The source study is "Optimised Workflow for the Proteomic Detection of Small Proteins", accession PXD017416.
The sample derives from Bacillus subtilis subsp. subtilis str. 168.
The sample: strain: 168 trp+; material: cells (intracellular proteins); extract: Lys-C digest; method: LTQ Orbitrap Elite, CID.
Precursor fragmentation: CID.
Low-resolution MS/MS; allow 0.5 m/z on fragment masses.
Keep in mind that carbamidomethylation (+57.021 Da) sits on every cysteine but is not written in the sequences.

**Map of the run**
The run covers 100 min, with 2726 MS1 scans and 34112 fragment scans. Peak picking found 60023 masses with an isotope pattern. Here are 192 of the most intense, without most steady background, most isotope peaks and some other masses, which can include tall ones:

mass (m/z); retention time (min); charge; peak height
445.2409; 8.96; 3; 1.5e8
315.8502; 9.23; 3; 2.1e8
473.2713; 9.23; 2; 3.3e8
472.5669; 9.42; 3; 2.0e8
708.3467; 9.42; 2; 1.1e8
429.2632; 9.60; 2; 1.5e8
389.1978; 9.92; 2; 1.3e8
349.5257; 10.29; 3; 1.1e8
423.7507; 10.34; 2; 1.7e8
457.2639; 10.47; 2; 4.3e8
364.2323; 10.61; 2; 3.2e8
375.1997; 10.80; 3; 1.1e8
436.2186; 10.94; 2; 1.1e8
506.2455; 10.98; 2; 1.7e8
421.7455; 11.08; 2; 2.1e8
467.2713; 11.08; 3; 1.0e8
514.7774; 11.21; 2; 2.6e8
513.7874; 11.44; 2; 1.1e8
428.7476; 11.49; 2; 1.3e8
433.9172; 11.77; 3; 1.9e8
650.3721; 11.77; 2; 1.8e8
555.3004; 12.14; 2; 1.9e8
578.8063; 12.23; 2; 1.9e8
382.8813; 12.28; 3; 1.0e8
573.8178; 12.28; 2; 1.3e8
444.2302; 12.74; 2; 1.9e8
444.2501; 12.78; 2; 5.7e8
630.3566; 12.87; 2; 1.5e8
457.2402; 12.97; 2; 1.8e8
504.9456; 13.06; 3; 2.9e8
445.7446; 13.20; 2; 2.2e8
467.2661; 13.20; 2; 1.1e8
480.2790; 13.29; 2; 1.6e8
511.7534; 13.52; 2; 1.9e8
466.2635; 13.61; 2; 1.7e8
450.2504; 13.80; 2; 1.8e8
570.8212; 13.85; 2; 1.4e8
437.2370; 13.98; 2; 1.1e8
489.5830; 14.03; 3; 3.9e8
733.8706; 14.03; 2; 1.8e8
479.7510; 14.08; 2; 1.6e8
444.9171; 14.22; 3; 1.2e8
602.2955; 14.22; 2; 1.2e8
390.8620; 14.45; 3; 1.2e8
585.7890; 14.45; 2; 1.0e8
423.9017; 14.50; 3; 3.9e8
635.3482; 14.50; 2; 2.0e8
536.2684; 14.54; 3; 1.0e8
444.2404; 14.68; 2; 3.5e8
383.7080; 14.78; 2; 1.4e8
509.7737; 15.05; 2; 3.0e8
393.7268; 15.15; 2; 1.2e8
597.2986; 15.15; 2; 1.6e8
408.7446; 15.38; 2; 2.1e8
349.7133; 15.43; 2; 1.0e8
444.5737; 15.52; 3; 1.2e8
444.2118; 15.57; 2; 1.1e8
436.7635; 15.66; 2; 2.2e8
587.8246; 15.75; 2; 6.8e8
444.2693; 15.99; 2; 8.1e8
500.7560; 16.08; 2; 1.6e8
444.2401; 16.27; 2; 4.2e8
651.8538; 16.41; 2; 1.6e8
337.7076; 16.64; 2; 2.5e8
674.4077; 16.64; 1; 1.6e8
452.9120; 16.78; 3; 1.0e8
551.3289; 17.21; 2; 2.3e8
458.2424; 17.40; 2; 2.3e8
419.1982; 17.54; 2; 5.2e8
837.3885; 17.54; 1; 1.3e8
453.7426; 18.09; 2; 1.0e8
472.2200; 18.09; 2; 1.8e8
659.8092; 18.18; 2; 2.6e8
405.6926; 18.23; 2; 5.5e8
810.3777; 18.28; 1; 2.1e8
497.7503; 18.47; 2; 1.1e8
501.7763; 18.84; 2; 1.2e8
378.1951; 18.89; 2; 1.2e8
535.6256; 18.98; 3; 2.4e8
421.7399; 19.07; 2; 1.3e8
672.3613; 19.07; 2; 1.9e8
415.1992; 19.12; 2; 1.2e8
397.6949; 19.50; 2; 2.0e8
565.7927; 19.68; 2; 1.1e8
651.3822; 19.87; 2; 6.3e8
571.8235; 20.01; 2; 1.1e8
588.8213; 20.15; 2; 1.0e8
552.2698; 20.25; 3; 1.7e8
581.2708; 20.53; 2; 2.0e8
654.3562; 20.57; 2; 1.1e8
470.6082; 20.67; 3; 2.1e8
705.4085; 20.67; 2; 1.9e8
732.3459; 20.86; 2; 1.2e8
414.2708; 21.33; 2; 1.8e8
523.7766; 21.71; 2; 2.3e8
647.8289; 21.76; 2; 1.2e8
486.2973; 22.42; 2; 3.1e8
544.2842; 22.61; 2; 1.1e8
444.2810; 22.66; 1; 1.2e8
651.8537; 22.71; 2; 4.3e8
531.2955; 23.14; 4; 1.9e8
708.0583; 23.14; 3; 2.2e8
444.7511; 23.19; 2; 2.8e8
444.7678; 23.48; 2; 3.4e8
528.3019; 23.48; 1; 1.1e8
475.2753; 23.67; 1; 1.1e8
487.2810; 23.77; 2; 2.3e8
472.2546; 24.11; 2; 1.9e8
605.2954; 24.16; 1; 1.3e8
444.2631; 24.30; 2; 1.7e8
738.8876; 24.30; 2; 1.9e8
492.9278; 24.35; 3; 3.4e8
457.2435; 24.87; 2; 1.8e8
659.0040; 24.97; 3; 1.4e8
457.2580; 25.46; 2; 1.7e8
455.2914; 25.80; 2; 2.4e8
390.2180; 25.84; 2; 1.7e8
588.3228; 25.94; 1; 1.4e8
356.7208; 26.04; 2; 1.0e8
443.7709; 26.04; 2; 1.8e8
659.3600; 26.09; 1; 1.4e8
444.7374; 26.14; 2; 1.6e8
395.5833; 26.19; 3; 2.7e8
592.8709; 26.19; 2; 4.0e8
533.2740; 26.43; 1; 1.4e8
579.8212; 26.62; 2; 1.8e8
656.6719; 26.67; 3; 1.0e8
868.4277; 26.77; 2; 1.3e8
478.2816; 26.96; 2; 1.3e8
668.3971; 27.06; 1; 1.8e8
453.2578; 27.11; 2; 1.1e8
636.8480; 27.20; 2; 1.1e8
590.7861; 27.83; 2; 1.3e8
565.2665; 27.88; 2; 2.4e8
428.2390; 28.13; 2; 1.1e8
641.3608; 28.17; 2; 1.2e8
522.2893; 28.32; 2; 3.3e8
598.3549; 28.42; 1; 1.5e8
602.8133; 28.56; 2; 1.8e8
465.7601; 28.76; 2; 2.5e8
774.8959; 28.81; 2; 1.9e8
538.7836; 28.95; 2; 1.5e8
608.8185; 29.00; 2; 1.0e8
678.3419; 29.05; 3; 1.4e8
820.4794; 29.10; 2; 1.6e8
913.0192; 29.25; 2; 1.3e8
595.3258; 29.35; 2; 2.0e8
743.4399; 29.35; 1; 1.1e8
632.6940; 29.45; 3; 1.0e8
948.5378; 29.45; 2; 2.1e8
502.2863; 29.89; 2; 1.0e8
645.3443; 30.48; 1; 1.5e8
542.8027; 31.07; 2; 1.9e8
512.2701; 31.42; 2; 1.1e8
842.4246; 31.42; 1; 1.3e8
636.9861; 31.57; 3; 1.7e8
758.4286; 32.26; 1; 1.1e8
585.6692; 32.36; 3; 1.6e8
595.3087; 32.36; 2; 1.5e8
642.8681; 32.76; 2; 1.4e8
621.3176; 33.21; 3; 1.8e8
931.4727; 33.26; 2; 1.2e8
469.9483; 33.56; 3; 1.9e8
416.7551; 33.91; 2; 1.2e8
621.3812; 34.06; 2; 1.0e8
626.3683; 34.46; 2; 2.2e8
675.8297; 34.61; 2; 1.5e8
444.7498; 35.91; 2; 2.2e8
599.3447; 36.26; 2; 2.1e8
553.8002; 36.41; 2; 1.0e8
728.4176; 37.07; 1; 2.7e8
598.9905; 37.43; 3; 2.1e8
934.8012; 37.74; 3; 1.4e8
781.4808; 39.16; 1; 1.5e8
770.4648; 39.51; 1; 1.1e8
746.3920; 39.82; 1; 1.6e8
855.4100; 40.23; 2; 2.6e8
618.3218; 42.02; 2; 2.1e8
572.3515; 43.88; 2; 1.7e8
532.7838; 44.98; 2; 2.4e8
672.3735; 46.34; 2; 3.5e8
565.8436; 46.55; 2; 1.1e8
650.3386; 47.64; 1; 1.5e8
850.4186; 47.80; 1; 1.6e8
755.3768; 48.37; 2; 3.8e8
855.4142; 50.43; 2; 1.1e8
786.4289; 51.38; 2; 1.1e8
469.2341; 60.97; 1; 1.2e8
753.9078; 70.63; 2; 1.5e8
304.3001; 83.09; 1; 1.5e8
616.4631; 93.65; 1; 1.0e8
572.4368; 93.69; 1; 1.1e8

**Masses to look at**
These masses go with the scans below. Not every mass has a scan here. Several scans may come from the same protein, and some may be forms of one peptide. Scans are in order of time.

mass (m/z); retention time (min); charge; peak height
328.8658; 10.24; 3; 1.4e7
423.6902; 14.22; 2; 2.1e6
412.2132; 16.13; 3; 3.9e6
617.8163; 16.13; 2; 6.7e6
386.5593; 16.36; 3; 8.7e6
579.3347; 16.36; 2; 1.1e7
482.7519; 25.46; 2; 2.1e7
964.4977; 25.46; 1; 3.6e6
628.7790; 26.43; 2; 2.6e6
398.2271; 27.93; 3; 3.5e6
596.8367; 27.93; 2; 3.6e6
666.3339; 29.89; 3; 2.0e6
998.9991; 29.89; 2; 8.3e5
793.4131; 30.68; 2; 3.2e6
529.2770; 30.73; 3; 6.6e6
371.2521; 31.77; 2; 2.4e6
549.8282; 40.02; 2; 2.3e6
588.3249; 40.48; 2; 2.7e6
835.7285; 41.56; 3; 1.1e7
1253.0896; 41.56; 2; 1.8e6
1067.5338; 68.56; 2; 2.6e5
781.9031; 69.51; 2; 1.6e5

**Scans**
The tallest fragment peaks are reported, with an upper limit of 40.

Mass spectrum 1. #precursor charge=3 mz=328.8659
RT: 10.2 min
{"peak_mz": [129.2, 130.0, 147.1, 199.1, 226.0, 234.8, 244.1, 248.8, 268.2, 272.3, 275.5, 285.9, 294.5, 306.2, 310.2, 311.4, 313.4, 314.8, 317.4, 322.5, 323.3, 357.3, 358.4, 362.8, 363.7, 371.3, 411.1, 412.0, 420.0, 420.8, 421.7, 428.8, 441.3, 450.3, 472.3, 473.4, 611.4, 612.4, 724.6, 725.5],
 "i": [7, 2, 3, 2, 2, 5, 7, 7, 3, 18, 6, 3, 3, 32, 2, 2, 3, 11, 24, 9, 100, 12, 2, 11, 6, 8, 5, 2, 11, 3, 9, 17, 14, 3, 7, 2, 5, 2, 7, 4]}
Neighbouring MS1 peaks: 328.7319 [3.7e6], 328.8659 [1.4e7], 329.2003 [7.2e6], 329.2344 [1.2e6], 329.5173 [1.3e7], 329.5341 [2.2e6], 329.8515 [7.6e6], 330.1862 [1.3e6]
Rank 1: KREVDLPK
Certainty: very strong
Source protein: Homoserine dehydrogenase (hom, P19582)
Peak assignments: 129.2 y1-H2O | 147.1 y1 | 244.1 y2 | 268.2 b2-NH3 | 314.8 b5++ | 323.3 parent-H2O+++ | 357.3 y3 | 358.4 y3 M+1 | 371.3 b6++ | 420.0 b7++ or y7-H2O++ | 428.8 y7++ | 472.3 y4 | 473.4 y4 M+1

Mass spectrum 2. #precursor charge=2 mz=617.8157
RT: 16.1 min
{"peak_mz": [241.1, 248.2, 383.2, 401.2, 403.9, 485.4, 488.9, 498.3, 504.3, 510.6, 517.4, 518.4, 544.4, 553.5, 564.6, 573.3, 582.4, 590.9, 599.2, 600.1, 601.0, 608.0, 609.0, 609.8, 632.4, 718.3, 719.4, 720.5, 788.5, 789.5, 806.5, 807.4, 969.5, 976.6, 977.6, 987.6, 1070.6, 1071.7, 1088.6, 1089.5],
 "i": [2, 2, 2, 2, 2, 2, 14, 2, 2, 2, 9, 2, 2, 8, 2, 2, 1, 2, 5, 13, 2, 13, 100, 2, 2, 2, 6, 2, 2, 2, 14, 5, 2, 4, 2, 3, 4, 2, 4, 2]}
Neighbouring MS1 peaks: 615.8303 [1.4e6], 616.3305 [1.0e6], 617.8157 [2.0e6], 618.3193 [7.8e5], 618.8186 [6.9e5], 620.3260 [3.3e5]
Rank 1: EEGLSSDRITK
Certainty: very strong
Source protein: Homoserine dehydrogenase (hom, P19582)
Peak assignments: 248.2 y2 | 401.2 a4 | 488.9 y9++ | 498.3 b5-H2O | 517.4 y4 | 518.4 y4 M+1 | 544.4 y10-H2O++ | 553.5 y10++ | 609.0 parent-H2O++ | 719.4 y6 | 720.5 y6 M+1 | 806.5 y7 | 807.4 y7 M+1 | 969.5 b9-H2O | 976.6 y9 | 977.6 y9 M+1 | 987.6 b9 | 1070.6 b10-H2O | 1071.7 b10-H2O M+1

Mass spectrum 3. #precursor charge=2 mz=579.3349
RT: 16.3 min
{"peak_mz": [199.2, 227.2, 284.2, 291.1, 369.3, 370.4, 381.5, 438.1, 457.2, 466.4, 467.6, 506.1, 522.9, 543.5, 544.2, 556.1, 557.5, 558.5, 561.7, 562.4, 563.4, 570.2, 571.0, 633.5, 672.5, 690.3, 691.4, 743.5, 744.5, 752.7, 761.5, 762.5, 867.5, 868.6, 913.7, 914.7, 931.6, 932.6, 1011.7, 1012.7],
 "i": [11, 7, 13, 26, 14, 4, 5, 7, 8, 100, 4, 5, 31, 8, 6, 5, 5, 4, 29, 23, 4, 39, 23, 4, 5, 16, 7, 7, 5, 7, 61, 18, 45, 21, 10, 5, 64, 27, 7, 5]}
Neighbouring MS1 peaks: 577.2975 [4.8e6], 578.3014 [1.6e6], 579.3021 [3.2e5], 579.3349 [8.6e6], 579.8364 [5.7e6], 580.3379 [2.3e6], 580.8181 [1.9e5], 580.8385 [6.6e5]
Rank 1: LIGIAQRDGSK
Certainty: very strong
Source protein: Homoserine dehydrogenase (hom, P19582)
Peak assignments: 199.2 a2 | 227.2 b2 | 284.2 b3 | 291.1 y3 | 369.3 a4 | 381.5 y7++ | 457.2 y9-H2O++ | 466.4 y9++ | 522.9 y10++ | 570.2 parent-H2O++ | 672.5 y6-H2O | 690.3 y6 | 691.4 y6 M+1 | 743.5 y7-H2O | 752.7 b7 | 761.5 y7 | 762.5 y7 M+1 | 867.5 b8 | 868.6 b8 M+1 | 913.7 y9-H2O | 914.7 y9-H2O M+1 | 931.6 y9 | 932.6 y9 M+1 | 1011.7 b10 | 1012.7 b10 M+1

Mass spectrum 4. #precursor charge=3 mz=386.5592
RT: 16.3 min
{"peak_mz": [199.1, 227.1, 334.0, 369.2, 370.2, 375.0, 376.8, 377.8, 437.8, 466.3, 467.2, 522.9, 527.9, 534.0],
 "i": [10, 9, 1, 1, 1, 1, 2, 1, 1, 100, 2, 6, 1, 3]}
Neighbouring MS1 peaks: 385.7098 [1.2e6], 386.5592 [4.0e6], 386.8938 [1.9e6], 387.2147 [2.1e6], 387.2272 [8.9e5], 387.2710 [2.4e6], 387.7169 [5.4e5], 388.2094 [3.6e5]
The same neutral mass as scan 3, at another charge and at about the same time. Recurring here: scan 3's b2, y9++ and y10++.
Rank 1: LIGIAQRDGSK
Certainty: strong
Source protein: Homoserine dehydrogenase (hom, P19582)
Peak assignments: 199.1 a2 | 227.1 b2 | 376.8 b7++ | 466.3 y9++ | 522.9 y10++

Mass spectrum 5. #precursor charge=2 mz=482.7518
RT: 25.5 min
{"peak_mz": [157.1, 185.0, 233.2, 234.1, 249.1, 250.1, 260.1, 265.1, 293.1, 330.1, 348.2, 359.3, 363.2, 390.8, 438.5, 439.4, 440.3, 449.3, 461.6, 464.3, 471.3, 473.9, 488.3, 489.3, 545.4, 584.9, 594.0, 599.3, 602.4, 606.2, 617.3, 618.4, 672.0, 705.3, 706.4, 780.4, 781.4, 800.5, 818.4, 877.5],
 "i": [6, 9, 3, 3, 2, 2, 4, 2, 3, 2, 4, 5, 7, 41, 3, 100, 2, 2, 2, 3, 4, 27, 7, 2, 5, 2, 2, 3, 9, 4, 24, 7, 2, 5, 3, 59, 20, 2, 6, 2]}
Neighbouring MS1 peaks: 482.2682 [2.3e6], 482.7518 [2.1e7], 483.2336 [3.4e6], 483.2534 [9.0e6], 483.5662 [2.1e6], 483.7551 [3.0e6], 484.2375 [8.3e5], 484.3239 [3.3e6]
Rank 1: SPYEEVLK
Certainty: very strong
Source protein: Homoserine dehydrogenase (hom, P19582)
Peak assignments: 157.1 a2 | 185.0 b2 | 260.1 y2 | 330.1 b3-H2O | 348.2 b3 | 359.3 y3 | 390.8 y6++ | 439.4 y7++ | 449.3 a4 | 471.3 y4-NH3 | 473.9 parent-H2O++ | 488.3 y4 | 489.3 y4 M+1 | 599.3 y5-H2O | 606.2 b5 | 617.3 y5 | 618.4 y5 M+1 | 705.3 b6 | 780.4 y6 | 781.4 y6 M+1 | 800.5 b7-H2O | 818.4 b7 | 877.5 y7

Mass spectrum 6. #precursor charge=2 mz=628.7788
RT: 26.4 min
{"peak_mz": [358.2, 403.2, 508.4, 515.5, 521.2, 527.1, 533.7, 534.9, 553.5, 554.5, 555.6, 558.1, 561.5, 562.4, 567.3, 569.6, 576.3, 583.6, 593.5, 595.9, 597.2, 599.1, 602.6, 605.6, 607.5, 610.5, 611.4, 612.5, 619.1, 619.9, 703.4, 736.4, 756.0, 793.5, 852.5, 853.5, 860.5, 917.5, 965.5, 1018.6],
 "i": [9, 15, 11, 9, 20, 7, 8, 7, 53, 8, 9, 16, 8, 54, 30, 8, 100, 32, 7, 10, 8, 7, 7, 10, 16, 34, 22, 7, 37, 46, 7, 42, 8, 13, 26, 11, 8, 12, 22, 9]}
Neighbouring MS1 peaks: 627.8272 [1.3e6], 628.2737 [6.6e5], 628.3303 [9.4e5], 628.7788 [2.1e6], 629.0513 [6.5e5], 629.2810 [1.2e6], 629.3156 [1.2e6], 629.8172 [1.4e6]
Rank 1: STYRVEGN[Deamidated]GWS
Certainty: strong
Source protein: Homoserine dehydrogenase (hom, P19582)
Peak assignments: 508.4 b4 | 521.2 y5 | 576.3 b10++ or y10-H2O++ | 607.5 b5 | 619.9 parent-H2O++ | 736.4 b6 | 793.5 b7 | 965.5 b9

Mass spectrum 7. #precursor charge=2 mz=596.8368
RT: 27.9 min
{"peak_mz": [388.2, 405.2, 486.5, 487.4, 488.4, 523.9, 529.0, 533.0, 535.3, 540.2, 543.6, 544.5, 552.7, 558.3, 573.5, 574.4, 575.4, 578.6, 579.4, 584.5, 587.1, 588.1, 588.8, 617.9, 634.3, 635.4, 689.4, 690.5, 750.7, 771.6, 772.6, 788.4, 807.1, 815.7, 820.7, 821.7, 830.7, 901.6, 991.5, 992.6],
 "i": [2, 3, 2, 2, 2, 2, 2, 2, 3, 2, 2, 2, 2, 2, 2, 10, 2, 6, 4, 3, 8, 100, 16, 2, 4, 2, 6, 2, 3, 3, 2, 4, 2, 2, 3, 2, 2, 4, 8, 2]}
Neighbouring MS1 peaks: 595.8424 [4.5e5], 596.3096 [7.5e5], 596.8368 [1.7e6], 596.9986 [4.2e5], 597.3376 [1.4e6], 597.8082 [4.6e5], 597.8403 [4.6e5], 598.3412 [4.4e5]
Rank 1: QYLVDALRSK
Certainty: very strong
Source protein: Homoserine dehydrogenase (hom, P19582)
Peak assignments: 405.2 b3 | 574.4 y5 | 575.4 y5 M+1 | 588.1 parent-H2O++ | 588.8 parent-NH3++ | 689.4 y6 | 788.4 y7 | 901.6 y8

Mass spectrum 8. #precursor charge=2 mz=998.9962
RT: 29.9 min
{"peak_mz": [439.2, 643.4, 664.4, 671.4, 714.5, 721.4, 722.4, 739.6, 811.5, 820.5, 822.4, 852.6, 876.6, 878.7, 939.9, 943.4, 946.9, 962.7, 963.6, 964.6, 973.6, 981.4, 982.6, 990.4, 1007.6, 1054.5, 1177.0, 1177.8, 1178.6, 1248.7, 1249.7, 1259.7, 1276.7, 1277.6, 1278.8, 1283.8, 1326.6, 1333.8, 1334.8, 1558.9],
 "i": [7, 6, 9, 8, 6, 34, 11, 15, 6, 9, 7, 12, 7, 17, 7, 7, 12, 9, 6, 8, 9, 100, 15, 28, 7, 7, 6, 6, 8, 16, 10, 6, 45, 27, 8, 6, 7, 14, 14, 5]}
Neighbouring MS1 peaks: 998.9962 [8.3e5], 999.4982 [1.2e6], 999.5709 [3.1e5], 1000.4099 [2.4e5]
Rank 1: NMRLGVTGNSFVGPQYEK
Certainty: strong
Source protein: Homoserine dehydrogenase (hom, P19582)
Peak assignments: 439.2 y3 | 643.4 a6 | 664.4 y5 | 671.4 b6 | 721.4 y6 | 722.4 y6 M+1 | 811.5 b8-H2O | 820.5 y7 | 852.6 b16-H2O++ | 876.6 y16++ | 943.4 b9 | 1054.5 y9 | 1177.8 b11 | 1248.7 a12 | 1259.7 b12-NH3 | 1276.7 b12 | 1277.6 b12 M+1 | 1326.6 y12 | 1333.8 b13 | 1334.8 b13 M+1 | 1558.9 b15

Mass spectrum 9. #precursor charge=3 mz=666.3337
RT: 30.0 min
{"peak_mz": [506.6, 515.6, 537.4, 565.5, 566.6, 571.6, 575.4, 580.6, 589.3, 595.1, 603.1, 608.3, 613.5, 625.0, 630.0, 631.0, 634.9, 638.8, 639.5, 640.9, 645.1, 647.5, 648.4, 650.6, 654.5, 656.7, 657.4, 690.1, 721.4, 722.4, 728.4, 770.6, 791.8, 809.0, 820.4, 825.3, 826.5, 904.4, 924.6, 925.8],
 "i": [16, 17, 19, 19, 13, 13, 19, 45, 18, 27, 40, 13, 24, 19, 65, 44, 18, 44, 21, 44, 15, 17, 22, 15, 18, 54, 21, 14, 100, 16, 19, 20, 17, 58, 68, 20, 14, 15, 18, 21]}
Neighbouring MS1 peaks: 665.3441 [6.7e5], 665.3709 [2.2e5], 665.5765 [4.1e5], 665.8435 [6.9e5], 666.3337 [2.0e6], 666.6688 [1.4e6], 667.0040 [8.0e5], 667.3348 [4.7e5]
Rank 1: NMRLGVTGNSFVGPQYEK
Certainty: strong
Source protein: Homoserine dehydrogenase (hom, P19582)
Peak assignments: 589.3 b11++ | 613.5 y11++ | 630.0 b12-H2O++ | 638.8 b12++ | 721.4 y6 | 722.4 y6 M+1 | 820.4 y7

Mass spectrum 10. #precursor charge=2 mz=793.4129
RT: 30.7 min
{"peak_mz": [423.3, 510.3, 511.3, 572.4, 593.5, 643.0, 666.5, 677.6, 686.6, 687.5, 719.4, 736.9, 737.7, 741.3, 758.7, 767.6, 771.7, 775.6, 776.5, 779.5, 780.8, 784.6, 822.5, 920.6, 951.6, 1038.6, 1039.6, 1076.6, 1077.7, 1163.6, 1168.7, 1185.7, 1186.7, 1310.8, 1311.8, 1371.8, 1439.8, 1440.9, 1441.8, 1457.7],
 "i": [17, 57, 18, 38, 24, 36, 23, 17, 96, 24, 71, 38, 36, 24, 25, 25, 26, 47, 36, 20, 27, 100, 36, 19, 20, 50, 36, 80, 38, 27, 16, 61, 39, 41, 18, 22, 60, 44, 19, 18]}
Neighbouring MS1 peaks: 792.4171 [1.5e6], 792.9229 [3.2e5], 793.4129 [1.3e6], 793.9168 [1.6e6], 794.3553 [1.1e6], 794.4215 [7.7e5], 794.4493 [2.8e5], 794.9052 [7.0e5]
Rank 1: ITSVFSERGVSFEK
Certainty: very strong
Source protein: Homoserine dehydrogenase (hom, P19582)
Peak assignments: 423.3 y3 | 510.3 y4 | 511.3 y4 M+1 | 593.5 y10++ | 643.0 y11++ | 666.5 y6 | 677.6 y12-H2O++ | 686.6 y12++ | 736.9 y13++ | 784.6 parent-H2O++ | 822.5 y7 | 920.6 b8 | 951.6 y8 | 1038.6 y9 | 1039.6 y9 M+1 | 1076.6 b10 | 1077.7 b10 M+1 | 1163.6 b11 | 1168.7 y10-NH3 | 1185.7 y10 | 1186.7 y10 M+1 | 1310.8 b12 | 1311.8 b12 M+1 | 1371.8 y12 | 1439.8 b13 | 1440.9 b13 M+1

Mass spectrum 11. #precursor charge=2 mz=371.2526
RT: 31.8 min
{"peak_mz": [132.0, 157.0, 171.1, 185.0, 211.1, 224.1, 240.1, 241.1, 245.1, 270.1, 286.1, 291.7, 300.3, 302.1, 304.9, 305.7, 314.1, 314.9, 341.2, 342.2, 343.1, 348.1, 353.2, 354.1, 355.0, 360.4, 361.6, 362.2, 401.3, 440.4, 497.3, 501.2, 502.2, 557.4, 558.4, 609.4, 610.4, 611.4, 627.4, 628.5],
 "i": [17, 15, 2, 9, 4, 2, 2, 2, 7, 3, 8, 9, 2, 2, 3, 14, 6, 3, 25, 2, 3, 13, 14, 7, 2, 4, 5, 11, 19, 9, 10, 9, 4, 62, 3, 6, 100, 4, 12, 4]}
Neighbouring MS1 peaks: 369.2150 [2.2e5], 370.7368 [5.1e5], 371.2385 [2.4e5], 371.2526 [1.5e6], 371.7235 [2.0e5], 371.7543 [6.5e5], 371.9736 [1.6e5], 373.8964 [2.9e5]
Rank 1: AIRVGLL
Certainty: very strong
Source protein: Homoserine dehydrogenase (hom, P19582)
Peak assignments: 132.0 y1 | 157.0 a2 | 185.0 b2 | 245.1 y2 | 302.1 y3 | 305.7 b6++ | 341.2 b3 | 362.2 parent-H2O++ | 401.3 y4 | 440.4 b4 | 497.3 b5 | 557.4 y5 | 558.4 y5 M+1 | 610.4 b6 | 611.4 b6 M+1

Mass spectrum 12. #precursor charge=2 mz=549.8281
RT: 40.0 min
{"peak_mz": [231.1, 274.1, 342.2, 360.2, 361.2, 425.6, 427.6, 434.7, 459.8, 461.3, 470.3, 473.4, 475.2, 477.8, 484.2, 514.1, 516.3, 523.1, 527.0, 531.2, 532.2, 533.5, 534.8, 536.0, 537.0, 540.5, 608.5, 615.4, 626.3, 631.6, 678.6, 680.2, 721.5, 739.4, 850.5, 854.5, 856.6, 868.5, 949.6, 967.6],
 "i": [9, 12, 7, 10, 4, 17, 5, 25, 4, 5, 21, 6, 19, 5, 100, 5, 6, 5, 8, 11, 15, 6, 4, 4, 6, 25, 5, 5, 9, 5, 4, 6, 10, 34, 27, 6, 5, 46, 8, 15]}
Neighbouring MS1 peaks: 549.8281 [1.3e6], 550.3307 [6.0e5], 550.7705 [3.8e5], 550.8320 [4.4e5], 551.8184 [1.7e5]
Rank 1: EIQRVIEVL
Certainty: very strong
Source protein: Negative regulator of genetic competence ClpC/MecB (clpC, P37571)
Peak assignments: 231.1 y2 | 342.2 y3-H2O | 360.2 y3 | 434.7 b7++ | 473.4 y4 | 484.2 b8++ | 626.3 b5 | 721.5 b6-H2O | 739.4 b6 | 850.5 b7-H2O | 856.6 y7 | 868.5 b7 | 949.6 b8-H2O | 967.6 b8

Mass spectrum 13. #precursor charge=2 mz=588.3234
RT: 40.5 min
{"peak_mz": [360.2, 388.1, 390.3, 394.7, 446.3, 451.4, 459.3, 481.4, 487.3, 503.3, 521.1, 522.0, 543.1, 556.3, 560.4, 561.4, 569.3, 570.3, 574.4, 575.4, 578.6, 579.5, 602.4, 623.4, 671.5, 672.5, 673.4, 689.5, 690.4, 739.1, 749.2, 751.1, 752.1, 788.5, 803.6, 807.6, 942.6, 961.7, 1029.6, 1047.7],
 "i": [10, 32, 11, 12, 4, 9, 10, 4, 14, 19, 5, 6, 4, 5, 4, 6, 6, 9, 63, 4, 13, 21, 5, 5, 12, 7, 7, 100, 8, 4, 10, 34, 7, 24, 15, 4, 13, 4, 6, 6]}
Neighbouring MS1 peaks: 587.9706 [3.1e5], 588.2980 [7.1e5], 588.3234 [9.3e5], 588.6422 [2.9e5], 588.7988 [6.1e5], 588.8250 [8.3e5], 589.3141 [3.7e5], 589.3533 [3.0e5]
Compared with scan 7, the neutral mass is about 17.03 Da lighter. Recurring here: that scan's y5, y6 and y7. Shifted by that mass: scan 7's b3 to 388.1.
Rank 1: [Gln->pyro-Glu]-QYLVDALRSK
Certainty: very strong
Source protein: Homoserine dehydrogenase (hom, P19582)
Peak assignments: 360.2 a3 | 388.1 b3 | 390.3 y3 | 394.7 y7++ | 451.4 y8++ | 459.3 a4 | 487.3 b4 | 503.3 y4 | 556.3 y5-H2O | 574.4 y5 | 575.4 y5 M+1 | 579.5 parent-H2O++ | 602.4 b5 | 671.5 y6-H2O | 689.5 y6 | 690.4 y6 M+1 | 788.5 y7 | 942.6 b8 | 1029.6 b9 | 1047.7 y9-NH3

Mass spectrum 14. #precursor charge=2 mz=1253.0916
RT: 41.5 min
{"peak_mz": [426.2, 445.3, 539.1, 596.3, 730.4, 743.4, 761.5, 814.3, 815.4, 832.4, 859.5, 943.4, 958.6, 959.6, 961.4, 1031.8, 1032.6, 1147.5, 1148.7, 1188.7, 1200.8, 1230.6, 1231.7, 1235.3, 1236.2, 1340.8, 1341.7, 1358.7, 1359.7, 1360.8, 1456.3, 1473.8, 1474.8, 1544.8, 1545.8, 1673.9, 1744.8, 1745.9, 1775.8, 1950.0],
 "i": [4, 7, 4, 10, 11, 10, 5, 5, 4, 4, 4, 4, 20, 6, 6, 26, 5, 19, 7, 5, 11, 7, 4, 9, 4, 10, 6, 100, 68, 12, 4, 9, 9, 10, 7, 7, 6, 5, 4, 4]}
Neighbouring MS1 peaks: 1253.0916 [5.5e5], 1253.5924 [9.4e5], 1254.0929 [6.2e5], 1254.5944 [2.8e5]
Rank 1: EAQDLGFAEADPTSDVEGLDAARK
Certainty: strong
Source protein: Homoserine dehydrogenase (hom, P19582)
Peak assignments: 426.2 b4-H2O | 445.3 y4 | 539.1 b5-H2O | 596.3 b6-H2O | 730.4 y7 | 743.4 b7-H2O | 761.5 b7 | 814.3 b8-H2O | 832.4 b8 | 859.5 y8 | 943.4 b9-H2O | 958.6 y9 | 959.6 y9 M+1 | 961.4 b9 | 1031.8 y20++ | 1147.5 b11 | 1188.7 y23++ | 1340.8 y13-H2O | 1358.7 y13 | 1359.7 y13 M+1 | 1473.8 y14 | 1474.8 y14 M+1 | 1544.8 y15 | 1545.8 y15 M+1 | 1673.9 y16 | 1744.8 y17 | 1745.9 y17 M+1 | 1775.8 b17

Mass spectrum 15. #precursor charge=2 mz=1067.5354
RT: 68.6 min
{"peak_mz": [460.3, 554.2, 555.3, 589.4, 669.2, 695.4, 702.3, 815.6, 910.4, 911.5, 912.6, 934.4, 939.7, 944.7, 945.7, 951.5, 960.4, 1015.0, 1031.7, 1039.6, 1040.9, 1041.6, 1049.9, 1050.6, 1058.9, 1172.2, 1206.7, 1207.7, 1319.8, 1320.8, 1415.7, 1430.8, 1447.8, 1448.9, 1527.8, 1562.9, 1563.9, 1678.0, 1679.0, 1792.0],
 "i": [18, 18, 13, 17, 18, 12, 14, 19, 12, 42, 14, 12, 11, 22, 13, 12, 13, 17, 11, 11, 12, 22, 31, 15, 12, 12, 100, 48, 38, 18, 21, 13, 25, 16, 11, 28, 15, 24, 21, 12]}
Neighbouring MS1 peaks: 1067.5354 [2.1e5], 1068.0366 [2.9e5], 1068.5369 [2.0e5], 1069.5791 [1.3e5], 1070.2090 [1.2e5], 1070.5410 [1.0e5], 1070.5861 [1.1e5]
Rank 1: QSQIDDQIFDELLELAEK
Certainty: very strong
Source protein: Uncharacterized protein YlxR (ylxR, P32728)
Peak assignments: 460.3 y4 | 554.2 b5-H2O | 589.4 y5 | 669.2 b6-H2O | 702.3 y6 | 815.6 y7 | 910.4 b8-H2O | 911.5 b8-NH3 | 912.6 b8-NH3 M+1 | 944.7 y8 | 945.7 y8 M+1 | 960.4 y16++ | 1041.6 y9-H2O | 1058.9 parent-H2O++ | 1206.7 y10 | 1207.7 y10 M+1 | 1319.8 y11 | 1320.8 y11 M+1 | 1415.7 b12-NH3 | 1430.8 y12-NH3 | 1447.8 y12 | 1448.9 y12 M+1 | 1527.8 b13-H2O | 1562.9 y13 | 1563.9 y13 M+1 | 1678.0 y14 | 1679.0 y14 M+1

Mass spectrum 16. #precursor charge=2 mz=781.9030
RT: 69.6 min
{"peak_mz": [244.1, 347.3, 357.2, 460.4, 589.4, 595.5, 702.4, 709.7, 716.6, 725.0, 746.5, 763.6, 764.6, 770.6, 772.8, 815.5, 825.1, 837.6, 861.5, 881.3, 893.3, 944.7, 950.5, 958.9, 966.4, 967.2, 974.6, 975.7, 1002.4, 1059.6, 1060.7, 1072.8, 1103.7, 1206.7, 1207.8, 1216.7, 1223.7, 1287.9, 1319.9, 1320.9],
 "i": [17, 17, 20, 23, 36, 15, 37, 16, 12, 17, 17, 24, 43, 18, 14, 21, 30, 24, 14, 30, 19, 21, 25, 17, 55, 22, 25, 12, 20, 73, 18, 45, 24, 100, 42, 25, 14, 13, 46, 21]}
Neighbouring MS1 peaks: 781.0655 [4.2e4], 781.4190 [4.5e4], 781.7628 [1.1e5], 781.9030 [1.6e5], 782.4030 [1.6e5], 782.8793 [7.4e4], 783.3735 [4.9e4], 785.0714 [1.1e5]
Against scan 15, this peptide measures about 571.26 Da lighter. Recurring here: scan 15's y4, y5, y6, y7, y8, y10 and y11.
Rank 1: DQIFDELLELAEK
Certainty: very strong
Source protein: Uncharacterized protein YlxR (ylxR, P32728)
Peak assignments: 244.1 b2 | 347.3 y3 | 357.2 b3 | 460.4 y4 | 589.4 y5 | 702.4 y6 | 772.8 parent-H2O++ | 815.5 y7 | 861.5 b7 | 944.7 y8 | 974.6 b8 | 975.7 b8 M+1 | 1059.6 y9 | 1060.7 y9 M+1 | 1103.7 b9 | 1206.7 y10 | 1207.8 y10 M+1 | 1216.7 b10 | 1319.9 y11 | 1320.9 y11 M+1

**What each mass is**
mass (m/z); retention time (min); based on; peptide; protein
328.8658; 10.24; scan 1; KREVDLPK; hom
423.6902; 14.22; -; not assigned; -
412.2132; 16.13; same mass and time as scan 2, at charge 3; EEGLSSDRITK; hom
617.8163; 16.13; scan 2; EEGLSSDRITK; hom
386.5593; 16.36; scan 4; LIGIAQRDGSK; hom
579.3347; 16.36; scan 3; LIGIAQRDGSK; hom
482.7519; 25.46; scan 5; SPYEEVLK; hom
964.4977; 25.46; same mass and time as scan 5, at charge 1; SPYEEVLK; hom
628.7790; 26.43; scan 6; STYRVEGN[Deamidated]GWS; hom
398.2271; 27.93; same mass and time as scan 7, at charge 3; QYLVDALRSK; hom
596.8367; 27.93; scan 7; QYLVDALRSK; hom
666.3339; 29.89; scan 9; NMRLGVTGNSFVGPQYEK; hom
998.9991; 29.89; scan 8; NMRLGVTGNSFVGPQYEK; hom
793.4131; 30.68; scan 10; ITSVFSERGVSFEK; hom
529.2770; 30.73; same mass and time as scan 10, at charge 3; ITSVFSERGVSFEK; hom
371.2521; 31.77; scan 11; AIRVGLL; hom
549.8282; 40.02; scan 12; EIQRVIEVL; clpC
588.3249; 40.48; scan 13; [Gln->pyro-Glu]-QYLVDALRSK; hom
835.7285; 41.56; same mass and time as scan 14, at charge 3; EAQDLGFAEADPTSDVEGLDAARK; hom
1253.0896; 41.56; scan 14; EAQDLGFAEADPTSDVEGLDAARK; hom
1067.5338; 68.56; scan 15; QSQIDDQIFDELLELAEK; ylxR
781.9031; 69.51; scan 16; DQIFDELLELAEK; ylxR

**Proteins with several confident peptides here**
- Scans 1, 2, 3, 4, 5, 6, 7, 8, 9, 10, 11, 13 and 14: 10 peptides of Homoserine dehydrogenase (hom, P19582). These scans cover residues 3-9, 50-57, 88-97, 143-153, 174-205, 248-258, 320-337, 365-378 and 423-433 of its 433 residues.
- Scans 15 and 16: 2 peptides of Uncharacterized protein YlxR (ylxR, P32728). These scans cover residues 71-88 of its 91 residues.